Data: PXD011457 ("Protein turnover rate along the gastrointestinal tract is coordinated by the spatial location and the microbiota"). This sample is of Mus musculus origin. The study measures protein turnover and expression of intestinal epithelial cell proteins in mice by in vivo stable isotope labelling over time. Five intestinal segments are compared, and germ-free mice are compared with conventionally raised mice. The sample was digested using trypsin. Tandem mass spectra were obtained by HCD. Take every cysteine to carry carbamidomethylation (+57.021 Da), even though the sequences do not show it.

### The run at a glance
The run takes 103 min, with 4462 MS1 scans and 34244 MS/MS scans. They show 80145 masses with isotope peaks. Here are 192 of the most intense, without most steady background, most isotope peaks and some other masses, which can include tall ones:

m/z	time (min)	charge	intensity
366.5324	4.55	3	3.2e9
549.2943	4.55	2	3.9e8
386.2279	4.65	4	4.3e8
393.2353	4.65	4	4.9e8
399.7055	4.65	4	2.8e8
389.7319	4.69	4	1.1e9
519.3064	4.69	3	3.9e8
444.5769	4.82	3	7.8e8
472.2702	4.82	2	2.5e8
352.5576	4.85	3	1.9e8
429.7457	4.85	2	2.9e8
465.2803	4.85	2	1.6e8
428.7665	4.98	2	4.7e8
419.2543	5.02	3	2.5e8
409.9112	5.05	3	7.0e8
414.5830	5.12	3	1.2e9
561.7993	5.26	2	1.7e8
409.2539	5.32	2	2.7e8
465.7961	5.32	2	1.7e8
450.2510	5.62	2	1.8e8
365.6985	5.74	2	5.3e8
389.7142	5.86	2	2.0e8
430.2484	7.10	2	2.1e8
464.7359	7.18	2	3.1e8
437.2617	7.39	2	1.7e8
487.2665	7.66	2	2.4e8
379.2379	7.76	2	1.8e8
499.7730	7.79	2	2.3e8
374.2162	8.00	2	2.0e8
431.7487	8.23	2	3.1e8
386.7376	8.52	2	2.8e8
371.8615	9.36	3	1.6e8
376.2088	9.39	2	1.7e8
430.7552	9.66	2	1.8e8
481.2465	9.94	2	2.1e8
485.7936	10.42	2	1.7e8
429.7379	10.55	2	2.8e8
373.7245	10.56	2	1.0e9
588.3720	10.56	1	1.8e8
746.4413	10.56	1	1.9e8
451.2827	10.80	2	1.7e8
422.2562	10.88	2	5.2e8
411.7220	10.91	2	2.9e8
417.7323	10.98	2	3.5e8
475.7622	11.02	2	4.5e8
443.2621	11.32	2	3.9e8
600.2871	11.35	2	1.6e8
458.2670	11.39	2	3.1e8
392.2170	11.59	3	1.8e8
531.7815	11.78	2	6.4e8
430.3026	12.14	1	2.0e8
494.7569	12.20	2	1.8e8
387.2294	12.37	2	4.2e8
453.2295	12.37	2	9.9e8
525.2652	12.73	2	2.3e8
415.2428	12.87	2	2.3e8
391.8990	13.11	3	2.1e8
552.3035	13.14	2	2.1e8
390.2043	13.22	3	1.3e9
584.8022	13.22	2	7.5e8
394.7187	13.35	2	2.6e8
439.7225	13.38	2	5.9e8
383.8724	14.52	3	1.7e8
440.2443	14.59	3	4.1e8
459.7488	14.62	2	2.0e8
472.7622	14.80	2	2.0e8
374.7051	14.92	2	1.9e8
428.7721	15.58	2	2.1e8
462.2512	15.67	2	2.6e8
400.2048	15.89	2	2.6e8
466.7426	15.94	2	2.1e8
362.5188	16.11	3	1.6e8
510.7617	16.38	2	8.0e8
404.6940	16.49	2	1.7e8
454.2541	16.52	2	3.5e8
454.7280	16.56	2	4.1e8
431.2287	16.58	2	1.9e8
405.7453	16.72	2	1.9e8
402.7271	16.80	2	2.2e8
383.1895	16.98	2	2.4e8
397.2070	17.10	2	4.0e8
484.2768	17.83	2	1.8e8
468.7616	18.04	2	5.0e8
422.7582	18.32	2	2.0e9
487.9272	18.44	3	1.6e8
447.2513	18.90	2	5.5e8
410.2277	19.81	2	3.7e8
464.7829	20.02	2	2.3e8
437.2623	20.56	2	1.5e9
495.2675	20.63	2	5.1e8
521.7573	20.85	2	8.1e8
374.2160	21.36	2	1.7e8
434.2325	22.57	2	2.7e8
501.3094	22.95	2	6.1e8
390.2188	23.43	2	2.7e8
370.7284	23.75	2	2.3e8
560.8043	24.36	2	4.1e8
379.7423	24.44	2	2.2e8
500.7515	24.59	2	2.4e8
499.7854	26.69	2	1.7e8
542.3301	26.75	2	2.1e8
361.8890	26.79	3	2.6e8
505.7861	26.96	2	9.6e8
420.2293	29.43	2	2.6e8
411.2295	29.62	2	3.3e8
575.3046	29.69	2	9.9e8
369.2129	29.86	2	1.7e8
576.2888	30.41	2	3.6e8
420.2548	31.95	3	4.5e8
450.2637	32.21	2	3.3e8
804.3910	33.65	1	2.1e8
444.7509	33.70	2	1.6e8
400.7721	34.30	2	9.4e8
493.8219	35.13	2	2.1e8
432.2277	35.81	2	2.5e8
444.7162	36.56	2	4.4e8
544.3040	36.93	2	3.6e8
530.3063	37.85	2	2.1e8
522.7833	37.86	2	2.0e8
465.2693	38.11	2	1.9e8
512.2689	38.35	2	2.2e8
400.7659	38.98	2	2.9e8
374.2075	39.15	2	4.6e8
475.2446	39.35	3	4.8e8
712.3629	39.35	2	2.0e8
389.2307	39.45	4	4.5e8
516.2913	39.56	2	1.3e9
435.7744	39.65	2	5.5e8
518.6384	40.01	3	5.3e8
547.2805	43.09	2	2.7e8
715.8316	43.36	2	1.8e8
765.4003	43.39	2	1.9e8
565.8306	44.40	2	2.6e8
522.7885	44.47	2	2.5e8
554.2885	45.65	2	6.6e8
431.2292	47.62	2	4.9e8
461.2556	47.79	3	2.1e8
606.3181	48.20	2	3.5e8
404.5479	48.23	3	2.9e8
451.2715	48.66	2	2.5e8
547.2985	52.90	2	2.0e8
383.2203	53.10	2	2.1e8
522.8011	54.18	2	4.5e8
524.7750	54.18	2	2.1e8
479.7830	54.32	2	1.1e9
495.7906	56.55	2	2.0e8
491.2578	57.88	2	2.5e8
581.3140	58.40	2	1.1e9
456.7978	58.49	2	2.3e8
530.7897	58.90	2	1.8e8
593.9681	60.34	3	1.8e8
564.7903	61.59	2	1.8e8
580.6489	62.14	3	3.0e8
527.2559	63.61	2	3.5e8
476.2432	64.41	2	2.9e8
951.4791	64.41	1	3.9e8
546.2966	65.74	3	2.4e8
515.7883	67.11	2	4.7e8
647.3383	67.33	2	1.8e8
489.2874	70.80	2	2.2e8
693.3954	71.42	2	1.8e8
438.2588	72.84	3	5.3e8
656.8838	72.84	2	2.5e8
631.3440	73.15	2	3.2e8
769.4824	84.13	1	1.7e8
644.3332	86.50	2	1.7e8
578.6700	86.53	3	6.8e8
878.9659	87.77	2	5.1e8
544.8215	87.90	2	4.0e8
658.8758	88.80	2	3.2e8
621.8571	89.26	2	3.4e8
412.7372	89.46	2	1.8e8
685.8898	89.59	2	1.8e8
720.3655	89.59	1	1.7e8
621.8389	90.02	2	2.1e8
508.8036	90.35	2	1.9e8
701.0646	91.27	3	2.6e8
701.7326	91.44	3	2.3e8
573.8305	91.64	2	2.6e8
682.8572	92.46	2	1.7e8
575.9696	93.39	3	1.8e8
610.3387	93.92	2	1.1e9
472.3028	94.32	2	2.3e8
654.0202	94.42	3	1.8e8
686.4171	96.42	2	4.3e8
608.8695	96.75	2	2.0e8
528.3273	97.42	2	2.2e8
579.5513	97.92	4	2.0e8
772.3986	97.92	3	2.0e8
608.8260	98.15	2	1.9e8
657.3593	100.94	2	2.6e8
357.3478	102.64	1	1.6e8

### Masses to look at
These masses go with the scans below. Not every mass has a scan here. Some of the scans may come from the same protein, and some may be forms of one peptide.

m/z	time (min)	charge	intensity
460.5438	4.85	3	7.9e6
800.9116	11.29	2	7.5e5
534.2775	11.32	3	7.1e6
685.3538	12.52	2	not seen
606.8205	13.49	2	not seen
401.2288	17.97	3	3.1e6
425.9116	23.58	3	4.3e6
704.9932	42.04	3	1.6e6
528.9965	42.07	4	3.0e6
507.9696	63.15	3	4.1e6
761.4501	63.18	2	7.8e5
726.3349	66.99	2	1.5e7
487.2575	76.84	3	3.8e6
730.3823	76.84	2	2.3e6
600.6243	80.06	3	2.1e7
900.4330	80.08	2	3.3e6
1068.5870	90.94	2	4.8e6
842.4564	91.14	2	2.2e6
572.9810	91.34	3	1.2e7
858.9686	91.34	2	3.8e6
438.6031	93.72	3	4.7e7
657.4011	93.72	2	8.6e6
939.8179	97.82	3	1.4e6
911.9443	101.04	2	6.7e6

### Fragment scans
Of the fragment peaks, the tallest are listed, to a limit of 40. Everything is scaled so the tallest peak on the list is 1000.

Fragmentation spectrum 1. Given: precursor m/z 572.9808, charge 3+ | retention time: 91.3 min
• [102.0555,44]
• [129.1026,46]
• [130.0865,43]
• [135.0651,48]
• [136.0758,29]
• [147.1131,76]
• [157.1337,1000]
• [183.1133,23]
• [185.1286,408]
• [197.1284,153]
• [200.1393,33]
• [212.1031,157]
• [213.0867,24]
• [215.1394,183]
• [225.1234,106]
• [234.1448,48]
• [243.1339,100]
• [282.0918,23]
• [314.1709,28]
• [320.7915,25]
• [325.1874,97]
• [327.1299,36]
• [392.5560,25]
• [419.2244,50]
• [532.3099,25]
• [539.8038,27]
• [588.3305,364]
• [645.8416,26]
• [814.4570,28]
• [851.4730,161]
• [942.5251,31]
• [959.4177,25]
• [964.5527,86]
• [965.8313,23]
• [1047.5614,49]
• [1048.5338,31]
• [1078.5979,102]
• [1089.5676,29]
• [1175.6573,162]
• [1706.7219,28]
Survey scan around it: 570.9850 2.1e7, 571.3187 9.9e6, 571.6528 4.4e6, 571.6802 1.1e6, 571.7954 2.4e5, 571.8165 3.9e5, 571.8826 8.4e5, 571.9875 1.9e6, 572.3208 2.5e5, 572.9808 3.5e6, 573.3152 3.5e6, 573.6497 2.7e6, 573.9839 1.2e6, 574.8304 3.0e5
Identified fragments: 147.11 (y(1) +K) | 234.14 (y(2) +S) | 419.22 (y(4) +GQ) | 532.31 (y(5) +I) | 851.47 (y(7) +YR) | 964.55 (y(8) +L) | 1078.60 (y(9) +N) | 539.80 (y(9)++) | 1175.66 (y(10) +P) | 588.33 (y(10)++) | 645.84 (y(11)++ +D) | 185.13 (b(2) +AL) | 314.17 (b(3) +E) | 129.10 (y(1)-H2O) | 130.09 (y(1)-NH3) | 157.13 (a(2)) | 212.10 (int. PN) | 213.09 (int. DP) | 215.14 (int. LE-CO) | 225.12 (int. LE-H2O) | 243.13 (int. LE) | 325.19 (int. PNL) | 327.13 (int. DPN) | 102.06 (E immonium) | 136.08 (Y immonium)
Peptide call: ALELDPNLYRIGQSK (prob. 99%)

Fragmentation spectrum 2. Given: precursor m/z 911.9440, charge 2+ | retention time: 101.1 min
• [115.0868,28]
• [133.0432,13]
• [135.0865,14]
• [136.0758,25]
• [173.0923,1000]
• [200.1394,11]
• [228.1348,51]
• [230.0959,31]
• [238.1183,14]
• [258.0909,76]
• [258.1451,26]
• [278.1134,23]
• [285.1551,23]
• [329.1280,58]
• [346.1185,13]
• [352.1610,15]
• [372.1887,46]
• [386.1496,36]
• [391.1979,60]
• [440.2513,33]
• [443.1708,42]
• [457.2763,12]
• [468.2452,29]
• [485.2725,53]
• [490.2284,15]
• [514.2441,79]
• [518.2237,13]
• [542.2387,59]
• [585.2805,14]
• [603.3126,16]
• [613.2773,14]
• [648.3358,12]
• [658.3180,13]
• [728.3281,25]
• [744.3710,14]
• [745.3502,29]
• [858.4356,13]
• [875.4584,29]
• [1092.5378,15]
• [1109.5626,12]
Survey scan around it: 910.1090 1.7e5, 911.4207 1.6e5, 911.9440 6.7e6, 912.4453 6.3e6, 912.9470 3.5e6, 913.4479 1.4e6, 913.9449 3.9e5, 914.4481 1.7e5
Identified fragments: 173.09 (y(2) +PG) | 258.15 (b(3) +SGL) | 372.19 (b(4) +N) | 485.27 (b(5) +I) | 648.34 (b(6) +Y) | 875.46 (b(8) +NL) | 1109.56 (b(10) +YA) | 468.25 (b(5)-NH3) | 744.37 (b(7)-H2O) | 745.35 (b(7)-NH3) | 858.44 (b(8)-NH3) | 1092.54 (b(10)-NH3) | 457.28 (a(5)) | 200.14 (int. LN-CO) | 228.13 (int. LN) | 230.10 (int. PC-CO) | 258.09 (int. PC) | 278.11 (int. YN) | 285.16 (int. GLN) | 329.13 (int. APC) | 346.12 (int. CAGG) | 386.15 (int. PCAG) | 391.20 (int. NIY) | 443.17 (int. PCAGG) | 542.24 (int. PCAGGV) | 133.04 (C(cam) immonium) | 136.08 (Y immonium)
Peptide call: SGLNIYNLYAPCAGGVPG (prob. 90%)

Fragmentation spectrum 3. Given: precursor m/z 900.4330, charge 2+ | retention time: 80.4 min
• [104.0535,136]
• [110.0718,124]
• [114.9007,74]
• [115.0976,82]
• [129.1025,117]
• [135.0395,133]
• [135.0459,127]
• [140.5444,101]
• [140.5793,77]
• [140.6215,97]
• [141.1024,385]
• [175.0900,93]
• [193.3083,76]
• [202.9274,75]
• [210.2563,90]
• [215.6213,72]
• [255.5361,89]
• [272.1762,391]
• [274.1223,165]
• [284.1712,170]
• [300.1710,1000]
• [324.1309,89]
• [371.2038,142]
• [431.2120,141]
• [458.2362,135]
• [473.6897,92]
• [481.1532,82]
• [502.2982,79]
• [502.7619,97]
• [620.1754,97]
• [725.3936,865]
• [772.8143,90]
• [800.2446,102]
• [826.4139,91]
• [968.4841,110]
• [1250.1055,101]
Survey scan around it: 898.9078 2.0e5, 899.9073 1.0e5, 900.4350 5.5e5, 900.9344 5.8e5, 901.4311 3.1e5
Identified fragments: 284.17 (y(2) +HK) | 371.20 (y(3) +S) | 458.24 (y(4) +S) | 725.39 (y(7) +PVA) | 968.48 (y(9) +QD) | 300.17 (b(2) +LW) | 431.21 (b(3) +M) | 129.10 (y(1)-H2O) | 272.18 (a(2)) | 274.12 (int. MAA) | 104.05 (M immonium) | 110.07 (H immonium)
Peptide call: LWMAAMQQDPVASSHK (prob. 90%)

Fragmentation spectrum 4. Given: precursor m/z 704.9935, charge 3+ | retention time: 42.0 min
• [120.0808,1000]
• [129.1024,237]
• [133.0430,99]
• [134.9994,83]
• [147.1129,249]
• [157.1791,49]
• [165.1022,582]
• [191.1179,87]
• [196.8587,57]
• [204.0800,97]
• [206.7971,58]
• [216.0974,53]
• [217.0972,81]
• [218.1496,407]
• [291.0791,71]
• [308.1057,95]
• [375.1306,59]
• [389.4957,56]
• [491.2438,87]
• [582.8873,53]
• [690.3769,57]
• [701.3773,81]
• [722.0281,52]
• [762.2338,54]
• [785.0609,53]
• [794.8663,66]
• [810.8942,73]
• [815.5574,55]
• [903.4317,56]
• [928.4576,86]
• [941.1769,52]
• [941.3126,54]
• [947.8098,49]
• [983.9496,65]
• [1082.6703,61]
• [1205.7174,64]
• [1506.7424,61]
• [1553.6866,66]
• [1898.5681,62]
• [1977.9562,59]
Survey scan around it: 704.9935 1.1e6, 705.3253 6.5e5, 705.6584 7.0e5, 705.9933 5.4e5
Identified fragments: 147.11 (y(1) +K) | 218.15 (y(2) +A) | 491.24 (y(5) +SAD) | 701.38 (y(7) +PI) | 810.89 (y(14)++) | 903.43 (y(16)++ +AN) | 308.11 (b(2) +FC) | 129.10 (y(1)-H2O) | 216.10 (int. NT) | 375.13 (int. CVD) | 120.08 (F immonium) | 133.04 (C(cam) immonium)
Peptide call: FCANTCVDCRKPISADAK (prob. 90%)

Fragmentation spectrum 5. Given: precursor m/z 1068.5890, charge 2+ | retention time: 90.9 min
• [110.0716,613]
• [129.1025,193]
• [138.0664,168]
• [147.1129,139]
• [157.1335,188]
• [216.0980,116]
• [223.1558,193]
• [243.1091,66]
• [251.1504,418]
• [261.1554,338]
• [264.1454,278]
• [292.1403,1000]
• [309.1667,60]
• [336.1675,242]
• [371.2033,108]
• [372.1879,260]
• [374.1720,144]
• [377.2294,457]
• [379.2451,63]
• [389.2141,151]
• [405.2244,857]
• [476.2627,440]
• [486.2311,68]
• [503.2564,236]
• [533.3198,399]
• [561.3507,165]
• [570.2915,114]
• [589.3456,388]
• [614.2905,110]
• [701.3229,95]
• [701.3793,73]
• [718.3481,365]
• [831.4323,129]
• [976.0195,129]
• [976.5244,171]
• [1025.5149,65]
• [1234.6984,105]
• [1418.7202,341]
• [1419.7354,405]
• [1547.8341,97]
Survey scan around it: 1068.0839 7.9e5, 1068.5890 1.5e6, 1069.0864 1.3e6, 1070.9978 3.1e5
Identified fragments: 147.11 (y(1) +K) | 261.16 (y(3) +GG) | 389.21 (y(4) +Q) | 503.26 (y(5) +N) | 718.35 (y(7) +SQ) | 831.43 (y(8) +L) | 1418.72 (y(13)) | 976.02 (y(18)++) | 476.26 (b(5)) | 589.35 (b(6) +L) | 129.10 (y(1)-H2O) | 371.20 (y(4)-H2O) | 372.19 (y(4)-NH3) | 486.23 (y(5)-NH3) | 614.29 (y(6)-NH3) | 701.32 (y(7)-NH3) | 157.13 (a(2)) | 561.35 (a(6)) | 216.10 (int. SQ) | 223.16 (int. HL-CO) | 243.11 (int. QN) | 251.15 (int. HL) | 292.14 (int. PGH) | 374.17 (int. PFE) | 379.25 (int. HLK) | 405.22 (int. LPGH) | 533.32 (int. PGHLK) | 110.07 (H immonium) | 976.52 (y(18)++ M+1) | 1419.74 (y(13) M+1)
Peptide call: ALPGHLKPFETLLSQNQGGK with an M+1 precursor (prob. 90%)

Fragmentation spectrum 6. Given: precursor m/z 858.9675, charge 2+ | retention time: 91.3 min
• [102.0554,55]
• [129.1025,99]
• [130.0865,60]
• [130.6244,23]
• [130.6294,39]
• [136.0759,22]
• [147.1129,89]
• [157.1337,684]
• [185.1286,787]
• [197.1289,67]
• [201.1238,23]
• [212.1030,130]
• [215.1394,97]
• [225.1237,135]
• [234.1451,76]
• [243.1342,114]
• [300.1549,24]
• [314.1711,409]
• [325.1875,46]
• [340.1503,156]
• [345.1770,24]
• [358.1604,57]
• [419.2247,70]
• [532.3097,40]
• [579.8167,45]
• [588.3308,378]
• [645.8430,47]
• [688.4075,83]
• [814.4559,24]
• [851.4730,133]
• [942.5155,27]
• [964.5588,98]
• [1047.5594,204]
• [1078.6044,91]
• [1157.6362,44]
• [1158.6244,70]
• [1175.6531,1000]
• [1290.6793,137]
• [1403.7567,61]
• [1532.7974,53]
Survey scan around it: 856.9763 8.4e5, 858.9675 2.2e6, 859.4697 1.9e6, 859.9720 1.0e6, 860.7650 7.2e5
Same neutral mass as scan 1, in a different charge state and at about the same time. Shared peaks include scan 1's y(4), y(5), y(7), y(8), y(9), y(10), y(10)++ and y(11)++.
Identified fragments: 147.11 (y(1) +K) | 234.15 (y(2) +S) | 419.22 (y(4) +GQ) | 532.31 (y(5) +I) | 688.41 (y(6) +R) | 851.47 (y(7) +Y) | 964.56 (y(8) +L) | 1078.60 (y(9) +N) | 1175.65 (y(10) +P) | 588.33 (y(10)++) | 1290.68 (y(11) +D) | 645.84 (y(11)++) | 1403.76 (y(12) +L) | 1532.80 (y(13) +E) | 185.13 (b(2) +AL) | 314.17 (b(3) +E) | 129.10 (y(1)-H2O) | 130.09 (y(1)-NH3) | 345.18 (y(3)-NH3) | 1157.64 (y(10)-H2O) | 1158.62 (y(10)-NH3) | 579.82 (y(10)-NH3++) | 157.13 (a(2)) | 212.10 (int. PN) | 215.14 (int. LE-CO) | 225.12 (int. LE-H2O) | 243.13 (int. LE) | 325.19 (int. PNL) | 340.15 (int. ELD-H2O) | 358.16 (int. ELD) | 102.06 (E immonium) | 136.08 (Y immonium)
Peptide call: ALELDPNLYRIGQSK (prob. 99%)

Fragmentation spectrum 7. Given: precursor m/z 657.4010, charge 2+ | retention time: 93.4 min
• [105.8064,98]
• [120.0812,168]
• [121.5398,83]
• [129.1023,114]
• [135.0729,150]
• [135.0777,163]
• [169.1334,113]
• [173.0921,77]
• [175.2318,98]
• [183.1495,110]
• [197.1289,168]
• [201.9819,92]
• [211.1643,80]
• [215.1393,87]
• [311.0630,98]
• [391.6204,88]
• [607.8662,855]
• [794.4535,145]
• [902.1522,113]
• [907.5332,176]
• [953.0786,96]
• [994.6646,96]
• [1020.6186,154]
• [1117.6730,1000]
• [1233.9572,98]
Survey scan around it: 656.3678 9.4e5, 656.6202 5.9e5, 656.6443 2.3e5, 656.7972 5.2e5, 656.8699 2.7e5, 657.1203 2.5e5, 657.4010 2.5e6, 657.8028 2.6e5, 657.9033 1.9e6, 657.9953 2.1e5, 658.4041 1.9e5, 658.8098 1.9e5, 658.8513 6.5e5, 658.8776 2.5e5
Identified fragments: 794.45 (y(7)) | 907.53 (y(8) +I) | 1020.62 (y(9) +L) | 1117.67 (y(10) +P) | 607.87 (y(11)++ +P) | 197.13 (b(2) +VP) | 129.10 (y(1)-H2O) | 169.13 (a(2)) | 120.08 (F immonium)
Peptide call: VPPLIASFVRSK (prob. 90%)

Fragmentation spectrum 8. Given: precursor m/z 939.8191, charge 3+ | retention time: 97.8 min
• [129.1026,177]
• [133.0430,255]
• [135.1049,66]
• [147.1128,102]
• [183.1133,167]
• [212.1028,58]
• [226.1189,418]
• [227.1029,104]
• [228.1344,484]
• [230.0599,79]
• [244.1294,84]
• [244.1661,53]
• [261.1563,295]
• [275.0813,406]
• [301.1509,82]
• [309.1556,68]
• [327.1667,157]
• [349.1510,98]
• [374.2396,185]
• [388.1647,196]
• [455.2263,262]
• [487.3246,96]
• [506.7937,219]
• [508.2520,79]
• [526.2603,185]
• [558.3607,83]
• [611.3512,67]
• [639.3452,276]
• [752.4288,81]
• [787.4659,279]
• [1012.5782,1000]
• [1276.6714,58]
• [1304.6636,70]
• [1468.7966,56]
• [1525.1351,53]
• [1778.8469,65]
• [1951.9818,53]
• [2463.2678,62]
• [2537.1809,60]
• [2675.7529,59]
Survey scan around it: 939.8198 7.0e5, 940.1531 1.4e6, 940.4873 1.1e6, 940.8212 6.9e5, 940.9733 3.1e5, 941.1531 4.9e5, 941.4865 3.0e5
Identified fragments: 147.11 (y(1) +K) | 261.16 (y(2) +N) | 374.24 (y(3) +L) | 487.32 (y(4) +L) | 244.17 (y(4)++) | 558.36 (y(5) +A) | 787.47 (y(7) +TQ) | 1012.58 (y(9) +PQ) | 506.79 (y(9)++) | 228.13 (b(2) +LN) | 388.16 (b(3) +C) | 129.10 (y(1)-H2O) | 244.13 (y(2)-NH3) | 212.10 (int. NP) | 226.12 (int. PQ) | 227.10 (int. PE) | 275.08 (int. NC) | 301.15 (int. TQA) | 309.16 (int. PQT-H2O) | 327.17 (int. PQT) | 455.23 (int. PQTQ) | 526.26 (int. PQTQA) | 639.35 (int. PQTQAL) | 133.04 (C(cam) immonium)
Peptide call: LNCNPELFRCTLTSVPQTQALLNK (prob. 90%)

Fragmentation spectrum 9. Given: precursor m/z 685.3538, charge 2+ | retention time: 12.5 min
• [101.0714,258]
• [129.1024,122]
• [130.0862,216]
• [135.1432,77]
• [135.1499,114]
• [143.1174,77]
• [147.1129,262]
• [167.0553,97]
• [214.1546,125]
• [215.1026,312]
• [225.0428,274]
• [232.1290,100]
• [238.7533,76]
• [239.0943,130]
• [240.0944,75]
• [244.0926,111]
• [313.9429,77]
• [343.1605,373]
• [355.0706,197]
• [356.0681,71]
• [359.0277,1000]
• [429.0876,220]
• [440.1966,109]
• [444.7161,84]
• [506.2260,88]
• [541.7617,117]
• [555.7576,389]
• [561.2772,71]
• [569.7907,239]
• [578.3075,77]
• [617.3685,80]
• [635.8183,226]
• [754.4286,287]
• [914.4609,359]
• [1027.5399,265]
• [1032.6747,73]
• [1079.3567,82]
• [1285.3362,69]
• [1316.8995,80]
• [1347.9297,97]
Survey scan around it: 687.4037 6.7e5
Identified fragments: 147.11 (y(1) +K) | 617.37 (y(5)) | 754.43 (y(6) +H) | 914.46 (y(7) +C) | 1027.54 (y(8) +I) | 578.31 (y(9)++ +Q) | 635.82 (y(10)++ +D) | 215.10 (b(2) +VD) | 343.16 (b(3) +Q) | 555.76 (b(9)++) | 129.10 (y(1)-H2O) | 130.09 (y(1)-NH3) | 569.79 (y(9)-NH3++) | 244.09 (int. DQ) | 101.07 (Q immonium)
Peptide call: VDQICHRNSIK (prob. 99%)

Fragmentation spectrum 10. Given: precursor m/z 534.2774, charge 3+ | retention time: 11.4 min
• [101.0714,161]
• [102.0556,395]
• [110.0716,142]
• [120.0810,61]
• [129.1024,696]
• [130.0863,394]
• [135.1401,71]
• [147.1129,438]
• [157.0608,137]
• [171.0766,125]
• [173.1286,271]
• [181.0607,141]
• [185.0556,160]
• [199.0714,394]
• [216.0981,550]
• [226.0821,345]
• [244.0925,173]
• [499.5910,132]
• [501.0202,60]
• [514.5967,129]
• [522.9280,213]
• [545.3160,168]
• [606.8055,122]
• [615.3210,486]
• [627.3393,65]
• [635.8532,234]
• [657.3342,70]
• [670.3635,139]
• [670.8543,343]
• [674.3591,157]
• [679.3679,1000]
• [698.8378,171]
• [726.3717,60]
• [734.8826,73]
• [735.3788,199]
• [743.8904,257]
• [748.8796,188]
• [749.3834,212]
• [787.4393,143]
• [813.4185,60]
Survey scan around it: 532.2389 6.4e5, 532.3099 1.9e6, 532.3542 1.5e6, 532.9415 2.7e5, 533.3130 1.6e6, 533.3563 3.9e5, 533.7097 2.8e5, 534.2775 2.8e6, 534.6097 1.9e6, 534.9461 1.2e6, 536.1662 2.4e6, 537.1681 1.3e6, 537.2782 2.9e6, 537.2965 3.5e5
Identified fragments: 147.11 (y(1) +K) | 545.32 (y(4) +RQN) | 674.36 (y(5) +E) | 787.44 (y(6) +L) | 635.85 (y(10)++) | 679.37 (y(11)++ +S) | 743.89 (y(12)++ +E) | 244.09 (b(2) +NE) | 606.81 (b(10)++) | 129.10 (y(1)-H2O) | 130.09 (y(1)-NH3) | 657.33 (y(5)-NH3) | 627.34 (y(10)-NH3++) | 670.36 (y(11)-H2O++) | 670.85 (y(11)-NH3++) | 734.88 (y(12)-H2O++) | 735.38 (y(12)-NH3++) | 226.08 (b(2)-H2O) | 216.10 (a(2)) | 101.07 (Q immonium) | 102.06 (E immonium)
Peptide call: NESARQQLERQNK (prob. 99%)

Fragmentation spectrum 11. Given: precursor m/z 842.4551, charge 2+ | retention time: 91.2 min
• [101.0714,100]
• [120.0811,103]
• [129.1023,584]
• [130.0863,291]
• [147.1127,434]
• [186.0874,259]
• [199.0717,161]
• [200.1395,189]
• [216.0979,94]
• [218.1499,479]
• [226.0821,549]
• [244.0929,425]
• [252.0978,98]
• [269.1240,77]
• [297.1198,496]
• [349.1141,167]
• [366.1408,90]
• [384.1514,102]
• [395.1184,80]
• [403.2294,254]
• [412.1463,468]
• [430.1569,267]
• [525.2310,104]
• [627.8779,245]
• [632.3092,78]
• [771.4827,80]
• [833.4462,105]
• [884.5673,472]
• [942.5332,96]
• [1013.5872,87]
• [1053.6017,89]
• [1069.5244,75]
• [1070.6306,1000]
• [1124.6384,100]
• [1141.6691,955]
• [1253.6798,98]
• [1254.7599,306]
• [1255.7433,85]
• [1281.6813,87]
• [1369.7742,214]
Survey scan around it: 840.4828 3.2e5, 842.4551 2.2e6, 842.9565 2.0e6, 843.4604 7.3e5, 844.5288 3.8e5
Identified fragments: 147.11 (y(1) +K) | 218.15 (y(2) +A) | 403.23 (y(4) +GQ) | 771.48 (y(7) +RVL) | 884.57 (y(8) +L) | 1070.63 (y(10) +GE) | 1141.67 (y(11) +A) | 1254.76 (y(12) +L) | 627.88 (y(12)++) | 1369.77 (y(13) +D) | 244.09 (b(2) +EN) | 430.16 (b(4) +AD) | 1069.52 (b(10)) | 1281.68 (b(12) +VL) | 129.10 (y(1)-H2O) | 130.09 (y(1)-NH3) | 200.14 (y(2)-H2O) | 1053.60 (y(10)-NH3) | 1124.64 (y(11)-NH3) | 226.08 (b(2)-H2O) | 297.12 (b(3)-H2O) | 412.15 (b(4)-H2O) | 525.23 (b(5)-H2O) | 216.10 (a(2)) | 1253.68 (a(12)) | 833.45 (parent-H2O++) | 186.09 (int. NA) | 101.07 (Q immonium)
Peptide call: ENADLAGELRVLGQAK (prob. 99%)

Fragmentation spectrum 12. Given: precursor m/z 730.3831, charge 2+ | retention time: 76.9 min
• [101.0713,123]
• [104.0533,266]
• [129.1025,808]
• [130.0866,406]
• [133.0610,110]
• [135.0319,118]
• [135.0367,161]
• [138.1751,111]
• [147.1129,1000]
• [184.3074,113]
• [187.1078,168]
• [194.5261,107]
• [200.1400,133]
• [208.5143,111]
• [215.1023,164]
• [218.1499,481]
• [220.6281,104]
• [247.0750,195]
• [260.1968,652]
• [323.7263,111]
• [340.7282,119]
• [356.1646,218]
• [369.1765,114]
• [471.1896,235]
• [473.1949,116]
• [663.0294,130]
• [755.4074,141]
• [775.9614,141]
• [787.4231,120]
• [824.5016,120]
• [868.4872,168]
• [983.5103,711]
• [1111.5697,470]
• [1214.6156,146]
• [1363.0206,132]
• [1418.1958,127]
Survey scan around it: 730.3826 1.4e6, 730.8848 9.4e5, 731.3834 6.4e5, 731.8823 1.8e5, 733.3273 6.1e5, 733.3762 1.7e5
Identified fragments: 147.11 (y(1) +K) | 218.15 (y(2) +A) | 215.10 (b(2) +DV) | 755.41 (b(7)) | 868.49 (b(8) +L) | 983.51 (b(9) +D) | 1111.57 (b(10) +Q) | 129.10 (y(1)-H2O) | 130.09 (y(1)-NH3) | 200.14 (y(2)-H2O) | 187.11 (a(2)) | 101.07 (Q immonium) | 104.05 (M immonium)
Peptide call: DVDRIVGLDQMAK (prob. 99%)

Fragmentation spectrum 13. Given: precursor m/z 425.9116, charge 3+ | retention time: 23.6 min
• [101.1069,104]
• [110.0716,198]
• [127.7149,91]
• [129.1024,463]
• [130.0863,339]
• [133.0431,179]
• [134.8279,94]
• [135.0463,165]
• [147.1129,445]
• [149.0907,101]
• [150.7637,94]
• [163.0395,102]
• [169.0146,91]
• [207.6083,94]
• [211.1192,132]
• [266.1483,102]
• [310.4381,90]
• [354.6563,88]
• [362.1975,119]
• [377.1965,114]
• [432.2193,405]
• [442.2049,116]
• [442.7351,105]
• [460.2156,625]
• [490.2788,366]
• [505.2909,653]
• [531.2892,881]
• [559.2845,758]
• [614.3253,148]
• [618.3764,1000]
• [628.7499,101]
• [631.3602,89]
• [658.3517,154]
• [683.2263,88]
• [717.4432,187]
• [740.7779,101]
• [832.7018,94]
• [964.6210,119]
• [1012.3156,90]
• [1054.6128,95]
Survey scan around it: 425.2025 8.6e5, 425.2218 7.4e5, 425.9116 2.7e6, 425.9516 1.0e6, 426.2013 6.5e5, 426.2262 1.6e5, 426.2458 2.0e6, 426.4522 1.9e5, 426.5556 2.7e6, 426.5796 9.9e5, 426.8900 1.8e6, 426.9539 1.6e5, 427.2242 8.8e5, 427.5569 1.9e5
Identified fragments: 147.11 (y(1) +K) | 505.29 (y(4) +ARM) | 618.38 (y(5) +I) | 717.44 (y(6) +V) | 460.22 (b(4)) | 559.28 (b(5) +V) | 658.35 (b(6) +V) | 129.10 (y(1)-H2O) | 130.09 (y(1)-NH3) | 442.20 (b(4)-H2O) | 432.22 (a(4)) | 531.29 (a(5)) | 101.11 (K immonium)
Peptide call: ERSSVVIARMK (prob. 99%)

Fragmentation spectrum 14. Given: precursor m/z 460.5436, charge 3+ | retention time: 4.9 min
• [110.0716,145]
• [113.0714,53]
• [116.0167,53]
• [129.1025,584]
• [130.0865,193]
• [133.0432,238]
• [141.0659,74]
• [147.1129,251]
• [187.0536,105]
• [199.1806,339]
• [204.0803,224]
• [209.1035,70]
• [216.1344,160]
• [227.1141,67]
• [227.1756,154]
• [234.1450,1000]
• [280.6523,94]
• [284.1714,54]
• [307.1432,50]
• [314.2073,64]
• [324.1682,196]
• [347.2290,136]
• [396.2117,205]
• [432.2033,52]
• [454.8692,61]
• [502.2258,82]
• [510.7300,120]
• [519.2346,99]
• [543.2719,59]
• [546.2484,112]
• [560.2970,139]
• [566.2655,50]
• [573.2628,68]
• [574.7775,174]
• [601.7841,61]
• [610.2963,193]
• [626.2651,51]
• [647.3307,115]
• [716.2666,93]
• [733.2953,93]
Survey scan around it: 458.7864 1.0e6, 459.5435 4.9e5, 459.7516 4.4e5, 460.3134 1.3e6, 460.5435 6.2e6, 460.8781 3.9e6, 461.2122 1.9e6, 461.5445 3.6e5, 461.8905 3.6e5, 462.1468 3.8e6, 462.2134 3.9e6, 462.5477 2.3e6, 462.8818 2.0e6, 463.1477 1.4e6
Identified fragments: 147.11 (y(1) +K) | 307.14 (y(2) +C) | 560.30 (y(4) +PR) | 280.65 (y(4)++) | 647.33 (y(5) +S) | 324.17 (y(5)++) | 574.78 (y(9)++) | 610.30 (y(10)++ +A) | 733.30 (b(6)) | 129.10 (y(1)-H2O) | 130.09 (y(1)-NH3) | 543.27 (y(4)-NH3) | 566.27 (y(9)-NH3++) | 601.78 (y(10)-NH3++) | 716.27 (b(6)-NH3) | 133.04 (a(1)) | 204.08 (a(2)) | 454.87 (parent-NH3+++) | 502.23 (int. TRED)
Peptide call: CATREDSPRCK (prob. 99%)

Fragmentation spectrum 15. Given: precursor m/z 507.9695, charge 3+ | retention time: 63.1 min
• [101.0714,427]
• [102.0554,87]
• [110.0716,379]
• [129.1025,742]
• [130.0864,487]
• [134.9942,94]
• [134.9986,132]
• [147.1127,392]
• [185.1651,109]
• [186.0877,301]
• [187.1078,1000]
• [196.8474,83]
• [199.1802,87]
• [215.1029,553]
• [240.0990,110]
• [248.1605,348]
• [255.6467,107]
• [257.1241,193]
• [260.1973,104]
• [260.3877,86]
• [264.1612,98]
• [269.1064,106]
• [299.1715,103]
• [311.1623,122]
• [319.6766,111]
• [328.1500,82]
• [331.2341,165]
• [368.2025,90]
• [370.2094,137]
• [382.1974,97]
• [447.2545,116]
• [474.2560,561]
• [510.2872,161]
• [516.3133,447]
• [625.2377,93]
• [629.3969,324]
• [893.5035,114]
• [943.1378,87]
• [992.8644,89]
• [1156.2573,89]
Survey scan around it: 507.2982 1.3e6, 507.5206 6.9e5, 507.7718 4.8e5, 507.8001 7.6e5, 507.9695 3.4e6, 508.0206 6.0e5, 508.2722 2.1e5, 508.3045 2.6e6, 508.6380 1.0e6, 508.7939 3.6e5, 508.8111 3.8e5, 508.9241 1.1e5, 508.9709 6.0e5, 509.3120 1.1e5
Identified fragments: 147.11 (y(1) +K) | 260.20 (y(2) +L) | 331.23 (y(3) +A) | 516.31 (y(5) +GQ) | 629.40 (y(6) +L) | 510.29 (b(4)) | 255.65 (b(4)++) | 319.68 (b(5)++ +Q) | 893.50 (b(8) +AAL) | 447.25 (b(8)++) | 129.10 (y(1)-H2O) | 130.09 (y(1)-NH3) | 311.16 (b(5)-NH3++) | 382.20 (b(7)-NH3++) | 257.12 (int. GQA) | 299.17 (int. LGQ) | 370.21 (int. LGQA) | 101.07 (Q immonium) | 110.07 (H immonium)
Peptide call: KLMHQAALLGQALK (prob. 99%)

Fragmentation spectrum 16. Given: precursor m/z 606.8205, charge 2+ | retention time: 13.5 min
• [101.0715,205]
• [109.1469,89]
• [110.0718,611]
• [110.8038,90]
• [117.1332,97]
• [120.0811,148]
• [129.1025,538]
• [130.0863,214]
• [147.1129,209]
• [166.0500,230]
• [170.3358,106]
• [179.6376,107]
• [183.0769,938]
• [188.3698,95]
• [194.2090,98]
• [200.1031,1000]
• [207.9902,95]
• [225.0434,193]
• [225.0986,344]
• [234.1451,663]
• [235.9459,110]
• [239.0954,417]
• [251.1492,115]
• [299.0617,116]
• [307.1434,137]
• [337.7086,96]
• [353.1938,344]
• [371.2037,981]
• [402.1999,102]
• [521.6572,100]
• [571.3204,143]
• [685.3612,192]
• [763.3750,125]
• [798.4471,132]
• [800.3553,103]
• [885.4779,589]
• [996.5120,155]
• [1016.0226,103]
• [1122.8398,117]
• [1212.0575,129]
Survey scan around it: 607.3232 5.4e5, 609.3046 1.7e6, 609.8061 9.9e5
Identified fragments: 147.11 (y(1) +K) | 234.15 (y(2) +S) | 371.20 (y(3) +H) | 571.32 (y(5) +SI) | 685.36 (y(6) +N) | 798.45 (y(7) +L) | 885.48 (y(8) +S) | 200.10 (b(2) +AQ) | 129.10 (y(1)-H2O) | 130.09 (y(1)-NH3) | 353.19 (y(3)-H2O) | 996.51 (y(9)-NH3) | 183.08 (b(2)-NH3) | 225.10 (int. HS) | 251.15 (int. IH) | 402.20 (int. SLNS) | 101.07 (Q immonium) | 110.07 (H immonium)
Peptide call: AQQSLNSIHSK (prob. 99%)

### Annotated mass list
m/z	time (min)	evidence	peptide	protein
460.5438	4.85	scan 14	CATREDSPRCK	Fhl1
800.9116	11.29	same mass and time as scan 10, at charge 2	NESARQQLERQNK	Myh11
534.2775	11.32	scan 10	NESARQQLERQNK	Myh11
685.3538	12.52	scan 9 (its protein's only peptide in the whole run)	VDQICHRNSIK	Sae1 (rests on one peptide)
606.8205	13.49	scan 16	AQQSLNSIHSK	Ktn1
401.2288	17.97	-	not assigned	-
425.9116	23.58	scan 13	ERSSVVIARMK	Ktn1
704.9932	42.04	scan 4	FCANTCVDCRKPISADAK	Fhl1
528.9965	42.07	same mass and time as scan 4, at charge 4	FCANTCVDCRKPISADAK	Fhl1
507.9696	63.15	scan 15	KLMHQAALLGQALK	Txnrd1
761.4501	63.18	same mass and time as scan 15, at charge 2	KLMHQAALLGQALK	Txnrd1
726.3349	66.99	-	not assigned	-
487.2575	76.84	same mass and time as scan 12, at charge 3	DVDRIVGLDQMAK	Myh11
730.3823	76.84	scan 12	DVDRIVGLDQMAK	Myh11
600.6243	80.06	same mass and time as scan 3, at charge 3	LWMAAMQQDPVASSHK	Gsto1
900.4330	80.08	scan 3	LWMAAMQQDPVASSHK	Gsto1
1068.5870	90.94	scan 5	ALPGHLKPFETLLSQNQGGK with an M+1 precursor	Gstp1 (or a close relative)
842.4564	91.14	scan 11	ENADLAGELRVLGQAK	Myh11
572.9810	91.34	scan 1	ALELDPNLYRIGQSK	Myh11 (or a close relative)
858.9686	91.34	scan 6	ALELDPNLYRIGQSK	Myh11 (or a close relative)
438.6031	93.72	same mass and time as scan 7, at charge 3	VPPLIASFVRSK	Gsto1
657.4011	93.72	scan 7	VPPLIASFVRSK	Gsto1
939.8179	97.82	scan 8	LNCNPELFRCTLTSVPQTQALLNK	Sec24a
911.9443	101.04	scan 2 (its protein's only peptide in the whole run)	SGLNIYNLYAPCAGGVPG	Ctsa (rests on one peptide)

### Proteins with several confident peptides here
- Scans 1, 6, 10, 11 and 12: 4 peptides of Myosin-11 (Myh11, O08638). These scans cover residues 621-633, 753-767, 1232-1247 and 1783-1795 of its 1972 residues. 1 of the peptides could also come from a close relative.
- Scans 3 and 7: 2 peptides of Glutathione S-transferase omega-1 (Gsto1, O09131). These scans cover residues 123-134 and 200-215 of its 240 residues.
- Scans 4 and 14: 2 peptides of Four and a half LIM domains protein 1 (Fhl1, P97447). These scans cover residues 35-52 and 92-102 of its 280 residues.
- Scans 13 and 16: 2 peptides of Kinectin (Ktn1, Q61595). These scans cover residues 370-380 and 1262-1272 of its 1327 residues.